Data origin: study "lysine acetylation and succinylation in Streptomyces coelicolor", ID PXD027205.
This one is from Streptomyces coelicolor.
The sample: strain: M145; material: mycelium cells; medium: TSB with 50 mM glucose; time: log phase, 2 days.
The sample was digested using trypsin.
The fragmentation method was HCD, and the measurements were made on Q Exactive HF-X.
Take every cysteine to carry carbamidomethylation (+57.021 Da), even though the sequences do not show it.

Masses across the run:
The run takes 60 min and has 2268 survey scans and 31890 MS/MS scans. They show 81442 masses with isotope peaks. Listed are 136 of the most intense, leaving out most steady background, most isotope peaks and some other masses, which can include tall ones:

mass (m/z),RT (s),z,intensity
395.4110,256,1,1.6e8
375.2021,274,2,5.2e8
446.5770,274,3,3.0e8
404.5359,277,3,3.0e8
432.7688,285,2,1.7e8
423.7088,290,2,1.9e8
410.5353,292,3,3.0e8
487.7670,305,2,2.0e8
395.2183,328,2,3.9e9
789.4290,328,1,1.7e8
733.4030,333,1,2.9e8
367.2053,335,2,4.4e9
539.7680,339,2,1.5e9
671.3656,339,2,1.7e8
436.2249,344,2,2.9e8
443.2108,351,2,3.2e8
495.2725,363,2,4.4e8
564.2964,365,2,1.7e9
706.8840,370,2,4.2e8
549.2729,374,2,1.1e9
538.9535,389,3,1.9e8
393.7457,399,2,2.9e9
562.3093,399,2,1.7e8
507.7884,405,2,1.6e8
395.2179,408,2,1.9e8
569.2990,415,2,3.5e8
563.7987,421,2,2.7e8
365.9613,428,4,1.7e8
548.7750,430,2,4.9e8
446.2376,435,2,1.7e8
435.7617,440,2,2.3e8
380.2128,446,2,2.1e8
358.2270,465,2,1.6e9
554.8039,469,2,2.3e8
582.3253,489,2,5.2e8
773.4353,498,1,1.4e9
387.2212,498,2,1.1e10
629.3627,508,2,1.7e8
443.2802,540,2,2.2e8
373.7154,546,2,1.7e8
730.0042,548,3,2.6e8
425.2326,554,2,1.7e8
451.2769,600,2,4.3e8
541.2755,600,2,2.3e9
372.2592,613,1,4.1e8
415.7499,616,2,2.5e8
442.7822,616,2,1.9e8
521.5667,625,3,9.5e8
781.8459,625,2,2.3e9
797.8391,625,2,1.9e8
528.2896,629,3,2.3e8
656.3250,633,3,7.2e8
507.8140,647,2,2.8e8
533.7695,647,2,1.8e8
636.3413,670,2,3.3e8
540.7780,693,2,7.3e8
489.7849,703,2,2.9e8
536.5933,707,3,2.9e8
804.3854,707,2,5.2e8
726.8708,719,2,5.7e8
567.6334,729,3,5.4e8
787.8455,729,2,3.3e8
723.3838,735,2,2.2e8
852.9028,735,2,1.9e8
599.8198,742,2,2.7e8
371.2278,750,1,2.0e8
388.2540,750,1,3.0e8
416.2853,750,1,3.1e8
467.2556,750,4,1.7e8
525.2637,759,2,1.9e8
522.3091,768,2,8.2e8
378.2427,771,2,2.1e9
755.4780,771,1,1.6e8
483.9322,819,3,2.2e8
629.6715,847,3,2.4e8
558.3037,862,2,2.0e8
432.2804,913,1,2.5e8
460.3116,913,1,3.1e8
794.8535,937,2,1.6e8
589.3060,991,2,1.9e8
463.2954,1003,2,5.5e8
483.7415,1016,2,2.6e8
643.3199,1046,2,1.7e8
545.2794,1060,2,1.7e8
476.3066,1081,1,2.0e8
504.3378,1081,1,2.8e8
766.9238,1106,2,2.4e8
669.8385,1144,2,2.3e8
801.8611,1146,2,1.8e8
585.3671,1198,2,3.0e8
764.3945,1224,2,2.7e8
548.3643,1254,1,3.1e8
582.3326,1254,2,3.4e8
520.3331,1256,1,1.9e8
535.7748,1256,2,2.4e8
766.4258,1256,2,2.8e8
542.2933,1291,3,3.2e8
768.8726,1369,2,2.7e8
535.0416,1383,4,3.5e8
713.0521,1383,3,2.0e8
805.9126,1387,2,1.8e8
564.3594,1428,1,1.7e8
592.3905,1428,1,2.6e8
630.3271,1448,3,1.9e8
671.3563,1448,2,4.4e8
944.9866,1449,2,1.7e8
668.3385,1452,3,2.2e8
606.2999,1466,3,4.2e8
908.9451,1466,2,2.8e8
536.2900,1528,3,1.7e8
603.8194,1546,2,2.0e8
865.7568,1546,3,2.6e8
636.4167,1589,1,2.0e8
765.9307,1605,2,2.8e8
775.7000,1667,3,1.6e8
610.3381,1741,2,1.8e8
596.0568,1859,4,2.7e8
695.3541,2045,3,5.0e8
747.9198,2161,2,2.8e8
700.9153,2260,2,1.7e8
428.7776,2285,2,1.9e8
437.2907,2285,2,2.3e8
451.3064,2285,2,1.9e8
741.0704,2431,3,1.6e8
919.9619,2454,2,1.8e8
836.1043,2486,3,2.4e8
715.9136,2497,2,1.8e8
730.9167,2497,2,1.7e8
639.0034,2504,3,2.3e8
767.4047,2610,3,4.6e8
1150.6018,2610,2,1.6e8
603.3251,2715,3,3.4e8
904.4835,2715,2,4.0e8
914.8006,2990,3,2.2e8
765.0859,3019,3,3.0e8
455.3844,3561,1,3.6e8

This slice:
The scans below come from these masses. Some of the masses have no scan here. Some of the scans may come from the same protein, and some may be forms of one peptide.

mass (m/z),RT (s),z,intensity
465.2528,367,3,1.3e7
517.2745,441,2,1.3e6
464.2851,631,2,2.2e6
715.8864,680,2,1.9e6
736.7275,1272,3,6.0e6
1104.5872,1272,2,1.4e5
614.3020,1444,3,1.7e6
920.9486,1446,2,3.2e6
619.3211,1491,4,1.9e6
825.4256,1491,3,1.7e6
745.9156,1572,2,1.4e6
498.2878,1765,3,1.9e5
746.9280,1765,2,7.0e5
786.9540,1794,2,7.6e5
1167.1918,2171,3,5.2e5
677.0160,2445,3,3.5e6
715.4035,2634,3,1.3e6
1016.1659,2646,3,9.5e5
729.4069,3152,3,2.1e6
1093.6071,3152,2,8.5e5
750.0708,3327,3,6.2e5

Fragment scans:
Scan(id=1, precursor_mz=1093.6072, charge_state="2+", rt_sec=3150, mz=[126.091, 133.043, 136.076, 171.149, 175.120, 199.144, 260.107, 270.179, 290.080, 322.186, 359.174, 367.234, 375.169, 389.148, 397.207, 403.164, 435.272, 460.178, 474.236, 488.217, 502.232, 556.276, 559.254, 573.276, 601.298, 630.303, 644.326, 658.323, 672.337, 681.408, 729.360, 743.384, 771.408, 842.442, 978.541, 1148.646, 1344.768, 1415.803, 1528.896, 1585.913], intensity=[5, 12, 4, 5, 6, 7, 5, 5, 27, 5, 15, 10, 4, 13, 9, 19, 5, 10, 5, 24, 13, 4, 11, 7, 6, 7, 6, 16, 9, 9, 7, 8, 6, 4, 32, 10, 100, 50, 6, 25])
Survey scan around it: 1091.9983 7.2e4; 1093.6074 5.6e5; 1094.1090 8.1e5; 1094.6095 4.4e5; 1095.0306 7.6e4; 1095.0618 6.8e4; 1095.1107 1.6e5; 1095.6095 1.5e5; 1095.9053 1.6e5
Ions assigned: 175.12 -> y1; 322.19 -> y2; 435.27 -> y3; 681.41 -> y5; 978.54 -> y8; 1148.65 -> y9; 1344.77 -> y11; 1415.80 -> y12; 1528.90 -> y13; 1585.91 -> y14; 199.14 -> b2; 359.17 -> b3; 488.22 -> b4; 601.30 -> b5; 658.32 -> b6; 771.41 -> b7; 842.44 -> b8; 171.15 -> a2; 260.11 -> internal VC; 270.18 -> internal VK(ac); 290.08 -> internal CE; 367.23 -> internal PVK(ac); 389.15 -> internal VCE; 403.16 -> internal CEI; 502.23 -> internal VCEI; 126.09 -> Imm-K(ac)-NH3; 133.04 -> Imm-C(cam)
Possible peptides: {"VVCEIGIAPVK(ac)PAEFVIFR": 0.99}
Protein: Phage tail sheath family protein (SCO4253, Q9L0N8)

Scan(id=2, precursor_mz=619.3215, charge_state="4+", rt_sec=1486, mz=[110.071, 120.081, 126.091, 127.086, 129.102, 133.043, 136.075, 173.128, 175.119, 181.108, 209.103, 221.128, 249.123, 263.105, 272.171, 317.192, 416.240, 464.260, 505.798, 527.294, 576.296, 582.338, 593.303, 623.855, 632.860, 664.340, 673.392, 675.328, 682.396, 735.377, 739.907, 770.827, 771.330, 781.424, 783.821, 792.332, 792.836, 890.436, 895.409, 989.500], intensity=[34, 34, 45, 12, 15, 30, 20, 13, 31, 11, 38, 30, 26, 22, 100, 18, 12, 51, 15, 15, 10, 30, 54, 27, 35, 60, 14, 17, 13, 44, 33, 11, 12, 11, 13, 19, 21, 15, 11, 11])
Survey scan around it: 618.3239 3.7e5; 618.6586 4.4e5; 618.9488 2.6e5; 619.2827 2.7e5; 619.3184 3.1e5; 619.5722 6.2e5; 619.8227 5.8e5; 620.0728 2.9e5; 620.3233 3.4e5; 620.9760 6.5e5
Ions assigned: 175.12 -> y1; 317.19 -> y3; 464.26 -> y4; 593.30 -> y5; 664.34 -> y6; 735.38 -> y7; 895.41 -> y8; 209.10 -> b2; 582.34 -> b10^2+; 632.86 -> b11^2+; 682.40 -> b12^2+; 739.91 -> b13^2+; 527.29 -> b14^3+; 623.86 -> b11-H2O^2+; 673.39 -> b12-H2O^2+; 781.42 -> b14-H2O^2+; 181.11 -> a2; 110.07 -> Imm-H; 120.08 -> Imm-F; 126.09 -> Imm-K(ac)-NH3; 133.04 -> Imm-C(cam); 136.08 -> Imm-Y
Possible peptides: {"HALGVRPVYK(ac)TVDTCAAEFAAR": 0.99}
Protein: Carbamoyl phosphate synthase large chain (carB, Q9KXR6)

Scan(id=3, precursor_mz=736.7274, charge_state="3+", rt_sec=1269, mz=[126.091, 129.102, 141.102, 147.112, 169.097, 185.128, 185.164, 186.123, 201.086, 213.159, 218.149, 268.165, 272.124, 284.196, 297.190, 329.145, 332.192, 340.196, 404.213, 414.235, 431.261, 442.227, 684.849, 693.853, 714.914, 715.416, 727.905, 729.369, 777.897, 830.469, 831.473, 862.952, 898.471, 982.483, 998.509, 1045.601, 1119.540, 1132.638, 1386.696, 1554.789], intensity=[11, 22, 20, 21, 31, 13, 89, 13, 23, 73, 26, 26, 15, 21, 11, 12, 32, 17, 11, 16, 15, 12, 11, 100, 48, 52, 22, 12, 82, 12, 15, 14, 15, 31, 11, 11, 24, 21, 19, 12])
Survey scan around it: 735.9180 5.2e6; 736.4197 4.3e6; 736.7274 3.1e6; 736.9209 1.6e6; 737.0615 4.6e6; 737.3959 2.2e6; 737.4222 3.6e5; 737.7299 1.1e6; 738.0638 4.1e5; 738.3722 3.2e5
Ions assigned: 147.11 -> y1; 218.15 -> y2; 404.21 -> y4; 982.48 -> y10; 1119.54 -> y11; 1386.70 -> y13; 693.85 -> y13^2+; 729.37 -> y14^2+; 1554.79 -> y15; 777.90 -> y15^2+; 862.95 -> y17^2+; 898.47 -> y18^2+; 998.51 -> y20^2+; 213.16 -> b2; 284.20 -> b3; 129.10 -> y1-H2O; 684.85 -> y13-H2O^2+; 185.16 -> a2; 141.10 -> internal PA-CO; 169.10 -> internal PA; 185.13 -> internal LA; 201.09 -> internal AE; 268.17 -> internal PK(ac); 272.12 -> internal AEA; 329.15 -> internal AEAG; 126.09 -> Imm-K(ac)-NH3
Possible peptides: {"VLAEAGLPAPK(ac)HGTATTFGEAK": 0.99}
Protein: Carbamoyl phosphate synthase large chain (carB, Q9KXR6)

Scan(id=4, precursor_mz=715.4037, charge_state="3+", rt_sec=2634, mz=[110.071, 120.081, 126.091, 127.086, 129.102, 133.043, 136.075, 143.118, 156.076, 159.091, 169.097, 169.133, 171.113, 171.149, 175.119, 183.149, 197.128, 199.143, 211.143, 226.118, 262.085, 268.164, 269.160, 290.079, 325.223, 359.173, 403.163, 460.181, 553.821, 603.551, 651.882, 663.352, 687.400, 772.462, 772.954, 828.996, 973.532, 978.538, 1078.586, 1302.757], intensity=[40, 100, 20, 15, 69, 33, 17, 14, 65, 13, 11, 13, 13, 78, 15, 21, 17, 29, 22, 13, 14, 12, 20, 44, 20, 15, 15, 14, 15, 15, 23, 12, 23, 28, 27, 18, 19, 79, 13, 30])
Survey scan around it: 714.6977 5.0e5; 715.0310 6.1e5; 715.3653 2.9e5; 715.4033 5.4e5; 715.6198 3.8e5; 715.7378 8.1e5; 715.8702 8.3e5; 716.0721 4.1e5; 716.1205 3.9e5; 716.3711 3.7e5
Compared with scan 1, this peptide measures about 42.01 Da lighter. The peaks in common include scan 1's b2, b3, y1 and y8. Moved by the same mass: scan 1's y11 to 1302.76.
Ions assigned: 175.12 -> y1; 978.54 -> y8; 553.82 -> y9^2+; 1302.76 -> y11; 651.88 -> y11^2+; 687.40 -> y12^2+; 829.00 -> y15^2+; 973.53 -> y17^2+; 199.14 -> b2; 359.17 -> b3; 171.15 -> a2; 143.12 -> internal IG-CO; 169.10 -> internal AP; 169.13 -> internal PV-CO; 171.11 -> internal IG; 197.13 -> internal PV; 262.09 -> internal CE-CO; 268.16 -> internal APV; 290.08 -> internal CE; 325.22 -> internal PVK; 403.16 -> internal CEI; 120.08 -> Imm-F; 133.04 -> Imm-C(cam)
Possible peptides: {"VVCEIGIAPVKPAEFVIFR": 0.99}
Protein: Phage tail sheath family protein (SCO4253, Q9L0N8)

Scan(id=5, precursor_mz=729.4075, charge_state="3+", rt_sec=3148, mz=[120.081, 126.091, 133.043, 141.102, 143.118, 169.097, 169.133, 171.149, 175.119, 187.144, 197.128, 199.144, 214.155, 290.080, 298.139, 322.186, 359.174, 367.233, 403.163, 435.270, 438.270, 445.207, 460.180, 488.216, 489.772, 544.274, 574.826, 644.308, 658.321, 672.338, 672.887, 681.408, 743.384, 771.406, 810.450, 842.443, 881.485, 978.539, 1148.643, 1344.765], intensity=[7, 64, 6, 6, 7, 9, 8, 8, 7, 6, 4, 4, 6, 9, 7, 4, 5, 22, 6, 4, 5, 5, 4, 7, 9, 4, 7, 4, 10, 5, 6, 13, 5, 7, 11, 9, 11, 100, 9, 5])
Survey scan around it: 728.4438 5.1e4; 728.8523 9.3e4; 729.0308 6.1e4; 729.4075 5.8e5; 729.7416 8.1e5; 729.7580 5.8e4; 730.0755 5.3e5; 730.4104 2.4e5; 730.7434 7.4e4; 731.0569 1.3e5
The same neutral mass as scan 1, at another charge and at about the same time. Shared peaks include that scan's b8, y1, y2, y3, y5, y8, y9 and y11.
Ions assigned: 175.12 -> y1; 322.19 -> y2; 435.27 -> y3; 681.41 -> y5; 810.45 -> y6; 881.49 -> y7; 978.54 -> y8; 489.77 -> y8^2+; 1148.64 -> y9; 574.83 -> y9^2+; 1344.77 -> y11; 672.89 -> y11^2+; 199.14 -> b2; 359.17 -> b3; 488.22 -> b4; 658.32 -> b6; 771.41 -> b7; 842.44 -> b8; 171.15 -> a2; 141.10 -> internal AP-CO; 169.10 -> internal AP; 169.13 -> internal PV-CO; 197.13 -> internal PV; 290.08 -> internal CE; 298.14 -> internal PAE; 367.23 -> internal PVK(ac); 403.16 -> internal CEI; 438.27 -> internal APVK(ac); 445.21 -> internal PAEF; 544.27 -> internal PAEFV; 120.08 -> Imm-F; 126.09 -> Imm-K(ac)-NH3; 133.04 -> Imm-C(cam); 143.12 -> Imm-K(ac)
Possible peptides: {"VVCEIGIAPVK(ac)PAEFVIFR": 0.99}
Protein: Phage tail sheath family protein (SCO4253, Q9L0N8)

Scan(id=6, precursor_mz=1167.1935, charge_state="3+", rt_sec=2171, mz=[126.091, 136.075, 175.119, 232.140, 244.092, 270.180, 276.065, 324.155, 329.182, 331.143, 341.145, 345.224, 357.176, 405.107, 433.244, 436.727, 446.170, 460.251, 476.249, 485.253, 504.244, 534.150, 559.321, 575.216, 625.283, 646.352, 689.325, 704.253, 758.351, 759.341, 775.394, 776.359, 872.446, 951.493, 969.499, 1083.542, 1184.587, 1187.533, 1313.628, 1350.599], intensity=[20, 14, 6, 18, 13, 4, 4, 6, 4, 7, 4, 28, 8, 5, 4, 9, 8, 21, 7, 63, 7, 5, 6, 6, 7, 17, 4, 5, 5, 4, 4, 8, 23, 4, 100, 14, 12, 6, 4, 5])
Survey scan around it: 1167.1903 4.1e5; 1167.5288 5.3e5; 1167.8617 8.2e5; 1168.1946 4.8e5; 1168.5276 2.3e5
Ions assigned: 175.12 -> y1; 232.14 -> y2; 345.22 -> y3; 460.25 -> y4; 559.32 -> y5; 646.35 -> y6; 775.39 -> y7; 872.45 -> y8; 436.73 -> y8^2+; 969.50 -> y9; 485.25 -> y9^2+; 1083.54 -> y10; 1184.59 -> y11; 1313.63 -> y12; 244.09 -> b3; 357.18 -> b4; 504.24 -> b5; 689.33 -> b7; 776.36 -> b8; 1187.53 -> b12; 1350.60 -> b13; 951.49 -> y9-H2O; 476.25 -> y9-H2O^2+; 758.35 -> b8-H2O; 329.18 -> a4; 270.18 -> internal VK(ac); 276.07 -> internal CD; 324.16 -> internal PPE; 331.14 -> internal K(ac)C; 341.15 -> internal PDQ; 405.11 -> internal CDE; 433.24 -> internal YVK(ac); 446.17 -> internal K(ac)CD; 534.15 -> internal CDEE; 575.22 -> internal K(ac)CDE; 625.28 -> internal PPESVD; 126.09 -> Imm-K(ac)-NH3; 136.08 -> Imm-Y
Possible peptides: {"N(deam)GALFGQSPDQAYYVK(ac)CDEETNPPESVDLGR": 0.90}
Protein: Phage tail sheath family protein (SCO4253, Q9L0N8)

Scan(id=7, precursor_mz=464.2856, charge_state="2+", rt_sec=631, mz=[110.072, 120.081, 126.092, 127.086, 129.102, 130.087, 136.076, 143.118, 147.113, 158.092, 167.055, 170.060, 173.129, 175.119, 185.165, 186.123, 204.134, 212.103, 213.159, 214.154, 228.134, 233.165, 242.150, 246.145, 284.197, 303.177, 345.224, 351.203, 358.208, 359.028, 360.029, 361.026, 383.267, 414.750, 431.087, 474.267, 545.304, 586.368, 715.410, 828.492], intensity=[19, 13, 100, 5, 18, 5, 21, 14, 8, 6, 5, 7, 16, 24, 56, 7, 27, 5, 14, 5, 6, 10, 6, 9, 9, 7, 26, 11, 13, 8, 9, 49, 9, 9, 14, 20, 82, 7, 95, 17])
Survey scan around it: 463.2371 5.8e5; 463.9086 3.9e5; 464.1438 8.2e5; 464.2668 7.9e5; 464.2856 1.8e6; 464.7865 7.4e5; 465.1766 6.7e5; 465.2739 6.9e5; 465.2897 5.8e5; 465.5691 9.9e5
Ions assigned: 175.12 -> y1; 345.22 -> y3; 474.27 -> y4; 545.30 -> y5; 715.41 -> y6; 358.21 -> y6^2+; 828.49 -> y7; 414.75 -> y7^2+; 213.16 -> b2; 383.27 -> b3; 158.09 -> y1-NH3; 185.17 -> a2; 214.15 -> internal K(ac)A-CO; 242.15 -> internal K(ac)A; 284.20 -> internal LK(ac); 126.09 -> Imm-K(ac)-NH3; 143.12 -> Imm-K(ac)
Possible peptides: {"VLK(ac)AEGLR": 0.95}
Protein: Carbamoyl phosphate synthase large chain (carB, Q9KXR6)

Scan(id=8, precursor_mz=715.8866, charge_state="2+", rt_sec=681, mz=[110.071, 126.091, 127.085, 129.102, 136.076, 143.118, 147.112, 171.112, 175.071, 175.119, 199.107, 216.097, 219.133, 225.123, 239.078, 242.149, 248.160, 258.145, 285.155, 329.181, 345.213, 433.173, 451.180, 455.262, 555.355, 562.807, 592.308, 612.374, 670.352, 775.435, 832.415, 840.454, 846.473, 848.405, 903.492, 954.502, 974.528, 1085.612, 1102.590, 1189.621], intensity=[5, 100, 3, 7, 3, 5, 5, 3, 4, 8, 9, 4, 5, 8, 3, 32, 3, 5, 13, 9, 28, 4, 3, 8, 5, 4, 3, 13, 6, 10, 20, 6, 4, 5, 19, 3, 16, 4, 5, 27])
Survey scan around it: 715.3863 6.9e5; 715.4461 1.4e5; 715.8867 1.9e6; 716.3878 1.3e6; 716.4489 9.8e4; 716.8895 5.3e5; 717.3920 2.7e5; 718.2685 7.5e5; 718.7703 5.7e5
Ions assigned: 147.11 -> y1; 248.16 -> y2; 345.21 -> y3; 555.36 -> y5; 612.37 -> y6; 775.44 -> y7; 846.47 -> y8; 903.49 -> y9; 974.53 -> y10; 1102.59 -> y11; 1189.62 -> y12; 242.15 -> b2; 329.18 -> b3; 592.31 -> b12^2+; 129.10 -> y1-H2O; 225.12 -> b2-NH3; 171.11 -> internal PT-CO; 199.11 -> internal PT; 216.10 -> internal SQ; 258.15 -> internal K(ac)S; 126.09 -> Imm-K(ac)-NH3; 136.08 -> Imm-Y; 143.12 -> Imm-K(ac)
Possible peptides: {"AK(ac)SQAGAYGPLPTK": 0.99}
Protein: Carbamoyl phosphate synthase large chain (carB, Q9KXR6)

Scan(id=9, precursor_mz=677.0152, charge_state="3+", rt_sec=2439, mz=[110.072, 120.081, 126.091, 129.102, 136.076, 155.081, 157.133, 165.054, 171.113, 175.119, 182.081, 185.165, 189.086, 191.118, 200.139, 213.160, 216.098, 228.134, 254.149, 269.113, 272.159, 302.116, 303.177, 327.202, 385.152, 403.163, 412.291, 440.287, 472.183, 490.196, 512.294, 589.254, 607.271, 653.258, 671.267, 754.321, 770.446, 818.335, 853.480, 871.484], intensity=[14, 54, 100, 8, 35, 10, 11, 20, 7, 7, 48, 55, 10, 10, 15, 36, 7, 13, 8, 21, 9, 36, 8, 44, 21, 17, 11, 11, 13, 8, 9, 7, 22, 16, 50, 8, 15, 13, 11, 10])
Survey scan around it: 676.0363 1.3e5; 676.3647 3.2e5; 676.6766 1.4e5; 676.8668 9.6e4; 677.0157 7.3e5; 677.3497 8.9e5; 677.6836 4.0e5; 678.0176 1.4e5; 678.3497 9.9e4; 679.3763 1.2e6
Ions assigned: none
Possible peptides: no reliable match

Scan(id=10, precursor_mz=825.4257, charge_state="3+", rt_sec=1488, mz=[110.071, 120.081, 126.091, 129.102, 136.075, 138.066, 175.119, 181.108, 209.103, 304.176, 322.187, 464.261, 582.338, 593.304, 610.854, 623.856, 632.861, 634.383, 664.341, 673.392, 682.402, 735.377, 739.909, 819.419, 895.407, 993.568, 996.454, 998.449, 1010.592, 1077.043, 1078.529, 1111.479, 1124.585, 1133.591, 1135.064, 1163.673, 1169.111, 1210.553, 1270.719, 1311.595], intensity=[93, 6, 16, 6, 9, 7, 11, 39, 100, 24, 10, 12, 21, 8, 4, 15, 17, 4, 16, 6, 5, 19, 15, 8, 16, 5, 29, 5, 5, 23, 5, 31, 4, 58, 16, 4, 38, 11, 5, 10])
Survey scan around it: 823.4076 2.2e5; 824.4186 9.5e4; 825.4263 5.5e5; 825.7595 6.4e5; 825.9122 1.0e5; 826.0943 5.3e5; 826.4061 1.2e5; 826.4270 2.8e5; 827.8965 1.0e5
Same neutral mass as scan 2, at another charge and at about the same time. Shared peaks include that scan's b11^2+, b13^2+, y1, y4, y5, y6, y7 and y8.
Ions assigned: 175.12 -> y1; 464.26 -> y4; 593.30 -> y5; 664.34 -> y6; 735.38 -> y7; 895.41 -> y8; 996.45 -> y9; 1111.48 -> y10; 1210.55 -> y11; 1311.60 -> y12; 1077.04 -> y19^2+; 1133.59 -> y20^2+; 1169.11 -> y21^2+; 209.10 -> b2; 322.19 -> b3; 634.38 -> b6; 993.57 -> b9; 1163.67 -> b10; 582.34 -> b10^2+; 632.86 -> b11^2+; 739.91 -> b13^2+; 1124.59 -> y20-H2O^2+; 304.18 -> b3-H2O; 623.86 -> b11-H2O^2+; 673.39 -> b12-H2O^2+; 181.11 -> a2; 819.42 -> precursor-H2O^3+; 110.07 -> Imm-H; 120.08 -> Imm-F; 126.09 -> Imm-K(ac)-NH3; 136.08 -> Imm-Y
Possible peptides: {"HALGVRPVYK(ac)TVDTCAAEFAAR": 0.99}
Protein: Carbamoyl phosphate synthase large chain (carB, Q9KXR6)

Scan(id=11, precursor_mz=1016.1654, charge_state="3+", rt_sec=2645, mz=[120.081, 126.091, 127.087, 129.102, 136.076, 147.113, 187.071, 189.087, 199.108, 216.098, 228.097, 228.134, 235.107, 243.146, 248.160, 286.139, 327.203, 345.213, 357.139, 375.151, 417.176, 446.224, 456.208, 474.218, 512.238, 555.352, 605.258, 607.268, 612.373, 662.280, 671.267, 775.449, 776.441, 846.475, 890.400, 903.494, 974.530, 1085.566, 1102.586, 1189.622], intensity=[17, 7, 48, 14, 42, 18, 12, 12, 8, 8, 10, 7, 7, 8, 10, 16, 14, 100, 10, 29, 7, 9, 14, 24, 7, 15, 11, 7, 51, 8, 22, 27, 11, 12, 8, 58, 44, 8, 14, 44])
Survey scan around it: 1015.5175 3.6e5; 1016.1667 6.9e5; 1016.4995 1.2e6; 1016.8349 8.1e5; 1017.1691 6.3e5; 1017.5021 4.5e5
Ions assigned: 147.11 -> y1; 248.16 -> y2; 345.21 -> y3; 555.35 -> y5; 612.37 -> y6; 846.48 -> y8; 903.49 -> y9; 974.53 -> y10; 1102.59 -> y11; 1189.62 -> y12; 189.09 -> b2; 375.15 -> b4; 474.22 -> b5; 605.26 -> b6; 662.28 -> b7; 890.40 -> b9; 129.10 -> y1-H2O; 327.20 -> y3-H2O; 1085.57 -> y11-NH3; 228.10 -> b3-H2O; 357.14 -> b4-H2O; 456.21 -> b5-H2O; 446.22 -> a5; 187.07 -> internal GE; 199.11 -> internal PT; 216.10 -> internal SQ; 235.11 -> internal AY; 286.14 -> internal GEV; 120.08 -> Imm-F; 126.09 -> Imm-K(ac)-NH3; 136.08 -> Imm-Y
Possible peptides: {"STGEVMGIDSVFGTAYAK(ac)SQAGAYGPLPTK with an M+1 precursor": 0.99}
Protein: Carbamoyl phosphate synthase large chain (carB, Q9KXR6)

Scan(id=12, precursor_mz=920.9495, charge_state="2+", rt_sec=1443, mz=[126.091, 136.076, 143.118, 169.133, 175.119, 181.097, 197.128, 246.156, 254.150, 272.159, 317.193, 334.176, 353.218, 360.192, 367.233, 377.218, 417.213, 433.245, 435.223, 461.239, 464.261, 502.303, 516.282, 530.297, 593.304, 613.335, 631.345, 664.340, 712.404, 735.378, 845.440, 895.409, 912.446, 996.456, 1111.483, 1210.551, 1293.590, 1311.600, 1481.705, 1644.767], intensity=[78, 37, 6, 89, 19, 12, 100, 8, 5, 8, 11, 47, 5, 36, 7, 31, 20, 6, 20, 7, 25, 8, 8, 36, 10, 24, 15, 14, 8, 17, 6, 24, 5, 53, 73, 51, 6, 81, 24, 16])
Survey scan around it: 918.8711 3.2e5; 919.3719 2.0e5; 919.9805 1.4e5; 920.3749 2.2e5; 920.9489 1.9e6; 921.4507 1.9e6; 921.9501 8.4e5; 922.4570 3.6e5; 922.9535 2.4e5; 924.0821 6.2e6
Compared with scan 10, the neutral mass is about 633.37 Da lighter. The peaks in common include scan 10's y5, y6, y7, y8, y9, y10, y11 and y12. Moved by the same mass: that scan's b9 to 360.19 (b3 here), b10 to 530.30 (b4 here).
Ions assigned: 175.12 -> y1; 246.16 -> y2; 317.19 -> y3; 464.26 -> y4; 593.30 -> y5; 664.34 -> y6; 735.38 -> y7; 895.41 -> y8; 996.46 -> y9; 1111.48 -> y10; 1210.55 -> y11; 1311.60 -> y12; 1481.71 -> y13; 1644.77 -> y14; 197.13 -> b2; 360.19 -> b3; 530.30 -> b4; 631.35 -> b5; 845.44 -> b7; 1293.59 -> y12-H2O; 613.34 -> b5-H2O; 712.40 -> b6-H2O; 169.13 -> a2; 502.30 -> a4; 254.15 -> internal K(ac)T-H2O; 272.16 -> internal K(ac)T; 334.18 -> internal YK(ac); 417.21 -> internal YK(ac)T-H2O; 433.25 -> internal VYK(ac); 435.22 -> internal YK(ac)T; 126.09 -> Imm-K(ac)-NH3; 136.08 -> Imm-Y; 143.12 -> Imm-K(ac)
Possible peptides: {"PVYK(ac)TVDTCAAEFAAR": 0.99}
Protein: Carbamoyl phosphate synthase large chain (carB, Q9KXR6)

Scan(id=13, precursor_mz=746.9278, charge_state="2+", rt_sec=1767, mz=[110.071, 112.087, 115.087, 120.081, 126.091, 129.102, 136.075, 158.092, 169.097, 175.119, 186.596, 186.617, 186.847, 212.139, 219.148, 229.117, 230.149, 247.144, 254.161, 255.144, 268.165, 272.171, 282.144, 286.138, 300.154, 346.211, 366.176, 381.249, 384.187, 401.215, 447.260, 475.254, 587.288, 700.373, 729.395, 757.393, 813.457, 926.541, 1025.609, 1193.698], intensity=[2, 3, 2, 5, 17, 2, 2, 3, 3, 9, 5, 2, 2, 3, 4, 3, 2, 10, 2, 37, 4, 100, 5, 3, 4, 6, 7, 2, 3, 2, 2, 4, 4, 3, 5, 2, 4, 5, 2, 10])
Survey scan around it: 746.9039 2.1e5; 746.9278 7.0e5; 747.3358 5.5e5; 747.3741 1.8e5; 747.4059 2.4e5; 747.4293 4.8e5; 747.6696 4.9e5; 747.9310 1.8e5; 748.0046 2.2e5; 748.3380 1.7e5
Ions assigned: 175.12 -> y1; 587.29 -> y6; 700.37 -> y7; 813.46 -> y8; 926.54 -> y9; 1025.61 -> y10; 1193.70 -> y12; 300.15 -> b2; 158.09 -> y1-NH3; 282.14 -> b2-H2O; 112.09 -> Imm-R-NH3; 126.09 -> Imm-K(ac)-NH3
Possible peptides: {"EK(ac)PAVIILGSGPNR": 0.90}
Protein: Carbamoyl phosphate synthase large chain (carB, Q9KXR6)

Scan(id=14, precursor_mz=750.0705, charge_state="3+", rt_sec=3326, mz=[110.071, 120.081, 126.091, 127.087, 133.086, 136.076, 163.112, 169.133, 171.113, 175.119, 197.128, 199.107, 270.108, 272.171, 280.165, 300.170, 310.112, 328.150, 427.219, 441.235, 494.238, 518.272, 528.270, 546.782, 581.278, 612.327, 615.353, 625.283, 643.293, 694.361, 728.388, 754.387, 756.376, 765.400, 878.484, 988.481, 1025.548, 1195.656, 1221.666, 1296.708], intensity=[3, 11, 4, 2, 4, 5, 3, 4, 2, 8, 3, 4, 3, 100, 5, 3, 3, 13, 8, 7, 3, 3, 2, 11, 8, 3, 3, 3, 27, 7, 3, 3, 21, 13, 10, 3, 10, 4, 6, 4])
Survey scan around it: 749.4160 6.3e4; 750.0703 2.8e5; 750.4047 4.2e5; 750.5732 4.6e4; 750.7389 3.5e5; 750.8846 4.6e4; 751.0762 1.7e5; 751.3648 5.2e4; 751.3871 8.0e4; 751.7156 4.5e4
Ions assigned: none
Possible peptides: no reliable match

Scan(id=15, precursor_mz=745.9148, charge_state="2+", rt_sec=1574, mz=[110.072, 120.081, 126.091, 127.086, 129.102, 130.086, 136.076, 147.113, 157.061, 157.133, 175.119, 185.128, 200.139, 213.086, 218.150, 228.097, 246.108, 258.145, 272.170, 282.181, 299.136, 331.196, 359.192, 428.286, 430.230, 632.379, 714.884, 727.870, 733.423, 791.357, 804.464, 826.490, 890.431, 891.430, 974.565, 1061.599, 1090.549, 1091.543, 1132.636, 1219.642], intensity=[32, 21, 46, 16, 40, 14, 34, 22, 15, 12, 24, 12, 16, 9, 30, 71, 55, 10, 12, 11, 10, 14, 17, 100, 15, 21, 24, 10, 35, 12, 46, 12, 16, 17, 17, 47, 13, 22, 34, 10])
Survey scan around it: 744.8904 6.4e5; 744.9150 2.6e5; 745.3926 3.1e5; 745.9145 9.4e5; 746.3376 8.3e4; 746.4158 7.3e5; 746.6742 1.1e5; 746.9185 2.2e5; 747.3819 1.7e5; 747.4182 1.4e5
Ions assigned: 147.11 -> y1; 218.15 -> y2; 428.29 -> y4; 632.38 -> y6; 733.42 -> y7; 804.46 -> y8; 974.57 -> y9; 1061.60 -> y10; 1132.64 -> y11; 246.11 -> b3; 359.19 -> b4; 430.23 -> b5; 129.10 -> y1-H2O; 130.09 -> y1-NH3; 200.14 -> y2-H2O; 157.06 -> b2-H2O; 228.10 -> b3-H2O; 331.20 -> a4; 157.13 -> internal AL-CO; 185.13 -> internal AL; 258.15 -> internal SK(ac); 282.18 -> internal PIA; 120.08 -> Imm-F; 126.09 -> Imm-K(ac)-NH3
Possible peptides: {"SSALASK(ac)ATGFPIAK": 0.99}
Protein: Carbamoyl phosphate synthase large chain (carB, Q9KXR6)

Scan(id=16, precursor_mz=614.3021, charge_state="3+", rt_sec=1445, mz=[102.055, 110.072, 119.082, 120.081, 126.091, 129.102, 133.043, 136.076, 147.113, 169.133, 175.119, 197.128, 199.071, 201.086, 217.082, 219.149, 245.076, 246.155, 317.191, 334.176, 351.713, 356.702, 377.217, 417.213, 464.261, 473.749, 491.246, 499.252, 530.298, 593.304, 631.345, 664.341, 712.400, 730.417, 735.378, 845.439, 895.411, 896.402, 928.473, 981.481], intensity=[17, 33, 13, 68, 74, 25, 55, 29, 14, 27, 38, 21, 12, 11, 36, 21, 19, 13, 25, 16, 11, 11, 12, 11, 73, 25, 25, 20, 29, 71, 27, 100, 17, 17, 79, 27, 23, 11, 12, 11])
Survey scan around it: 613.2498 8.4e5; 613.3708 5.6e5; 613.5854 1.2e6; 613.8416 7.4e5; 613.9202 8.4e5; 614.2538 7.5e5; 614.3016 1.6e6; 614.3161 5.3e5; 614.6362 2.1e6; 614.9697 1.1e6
The same neutral mass as scan 12, at another charge and at about the same time. The peaks in common include scan 12's y1, y2, y3, y4, y5, y6, y7 and y8.
Ions assigned: 175.12 -> y1; 246.16 -> y2; 317.19 -> y3; 464.26 -> y4; 593.30 -> y5; 664.34 -> y6; 735.38 -> y7; 895.41 -> y8; 197.13 -> b2; 530.30 -> b4; 631.35 -> b5; 730.42 -> b6; 845.44 -> b7; 473.75 -> b8^2+; 712.40 -> b6-H2O; 356.70 -> b6-H2O^2+; 928.47 -> b8-H2O; 169.13 -> a2; 199.07 -> internal DT-H2O; 201.09 -> internal AE; 217.08 -> internal DT; 334.18 -> internal YK(ac); 102.06 -> Imm-E; 120.08 -> Imm-F; 126.09 -> Imm-K(ac)-NH3; 133.04 -> Imm-C(cam); 136.08 -> Imm-Y
Possible peptides: {"PVYK(ac)TVDTCAAEFAAR": 0.99}
Protein: Carbamoyl phosphate synthase large chain (carB, Q9KXR6)

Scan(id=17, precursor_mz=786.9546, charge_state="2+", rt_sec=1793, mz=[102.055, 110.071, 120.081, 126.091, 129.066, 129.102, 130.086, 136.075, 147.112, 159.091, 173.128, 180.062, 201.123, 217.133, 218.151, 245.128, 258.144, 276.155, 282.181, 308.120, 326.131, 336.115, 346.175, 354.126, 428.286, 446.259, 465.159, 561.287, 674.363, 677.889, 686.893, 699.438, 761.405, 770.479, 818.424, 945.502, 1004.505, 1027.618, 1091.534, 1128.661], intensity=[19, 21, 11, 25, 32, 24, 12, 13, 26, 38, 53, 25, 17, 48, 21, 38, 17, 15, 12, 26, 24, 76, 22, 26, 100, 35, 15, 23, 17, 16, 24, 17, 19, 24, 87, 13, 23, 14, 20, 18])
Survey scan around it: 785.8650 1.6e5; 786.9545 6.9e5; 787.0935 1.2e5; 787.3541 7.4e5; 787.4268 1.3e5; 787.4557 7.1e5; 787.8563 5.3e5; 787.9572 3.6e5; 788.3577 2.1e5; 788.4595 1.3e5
Ions assigned: 147.11 -> y1; 218.15 -> y2; 428.29 -> y4; 699.44 -> y7; 770.48 -> y8; 1027.62 -> y10; 1128.66 -> y11; 686.89 -> y13^2+; 201.12 -> b2; 129.10 -> y1-H2O; 130.09 -> y1-NH3; 677.89 -> y13-H2O^2+; 173.13 -> a2; 282.18 -> internal PLA; 346.18 -> internal PFT; 120.08 -> Imm-F; 126.09 -> Imm-K(ac)-NH3
Possible peptides: {"TVPFTSK(ac)ATAVPLAK": 0.99}
Protein: Carbamoyl phosphate synthase large chain (carB, Q9KXR6)

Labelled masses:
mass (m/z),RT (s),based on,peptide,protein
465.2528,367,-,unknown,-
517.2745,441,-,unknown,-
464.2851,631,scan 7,VLK(ac)AEGLR,carB
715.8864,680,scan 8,AK(ac)SQAGAYGPLPTK,carB
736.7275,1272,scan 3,VLAEAGLPAPK(ac)HGTATTFGEAK,carB
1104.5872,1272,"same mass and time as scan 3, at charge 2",VLAEAGLPAPK(ac)HGTATTFGEAK,carB
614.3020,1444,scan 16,PVYK(ac)TVDTCAAEFAAR,carB
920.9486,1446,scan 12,PVYK(ac)TVDTCAAEFAAR,carB
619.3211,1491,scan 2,HALGVRPVYK(ac)TVDTCAAEFAAR,carB
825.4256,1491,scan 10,HALGVRPVYK(ac)TVDTCAAEFAAR,carB
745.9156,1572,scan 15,SSALASK(ac)ATGFPIAK,carB
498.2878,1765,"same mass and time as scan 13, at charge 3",EK(ac)PAVIILGSGPNR,carB
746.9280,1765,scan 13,EK(ac)PAVIILGSGPNR,carB
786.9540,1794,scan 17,TVPFTSK(ac)ATAVPLAK,carB
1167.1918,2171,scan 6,N(deam)GALFGQSPDQAYYVK(ac)CDEETNPPESVDLGR,Phage tail sheath family protein (Q9L0N8)
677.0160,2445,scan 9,unknown,-
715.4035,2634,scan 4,VVCEIGIAPVKPAEFVIFR,Phage tail sheath family protein (Q9L0N8)
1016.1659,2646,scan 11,STGEVMGIDSVFGTAYAK(ac)SQAGAYGPLPTK with an M+1 precursor,carB
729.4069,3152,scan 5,VVCEIGIAPVK(ac)PAEFVIFR,Phage tail sheath family protein (Q9L0N8)
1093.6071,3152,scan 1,VVCEIGIAPVK(ac)PAEFVIFR,Phage tail sheath family protein (Q9L0N8)
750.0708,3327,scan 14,unknown,-

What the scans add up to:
- Scans 1, 4, 5 and 6: 2 peptides of Phage tail sheath family protein (SCO4253, Q9L0N8). These scans cover residues 472-521 of its 534 residues.
- Scans 2, 3, 7, 8, 10, 11, 12, 13, 15, 16 and 17: 9 peptides of Carbamoyl phosphate synthase large chain (carB, Q9KXR6). These scans cover residues 36-43, 313-327, 518-539, 557-570, 684-705, 852-866 and 931-960 of its 1102 residues.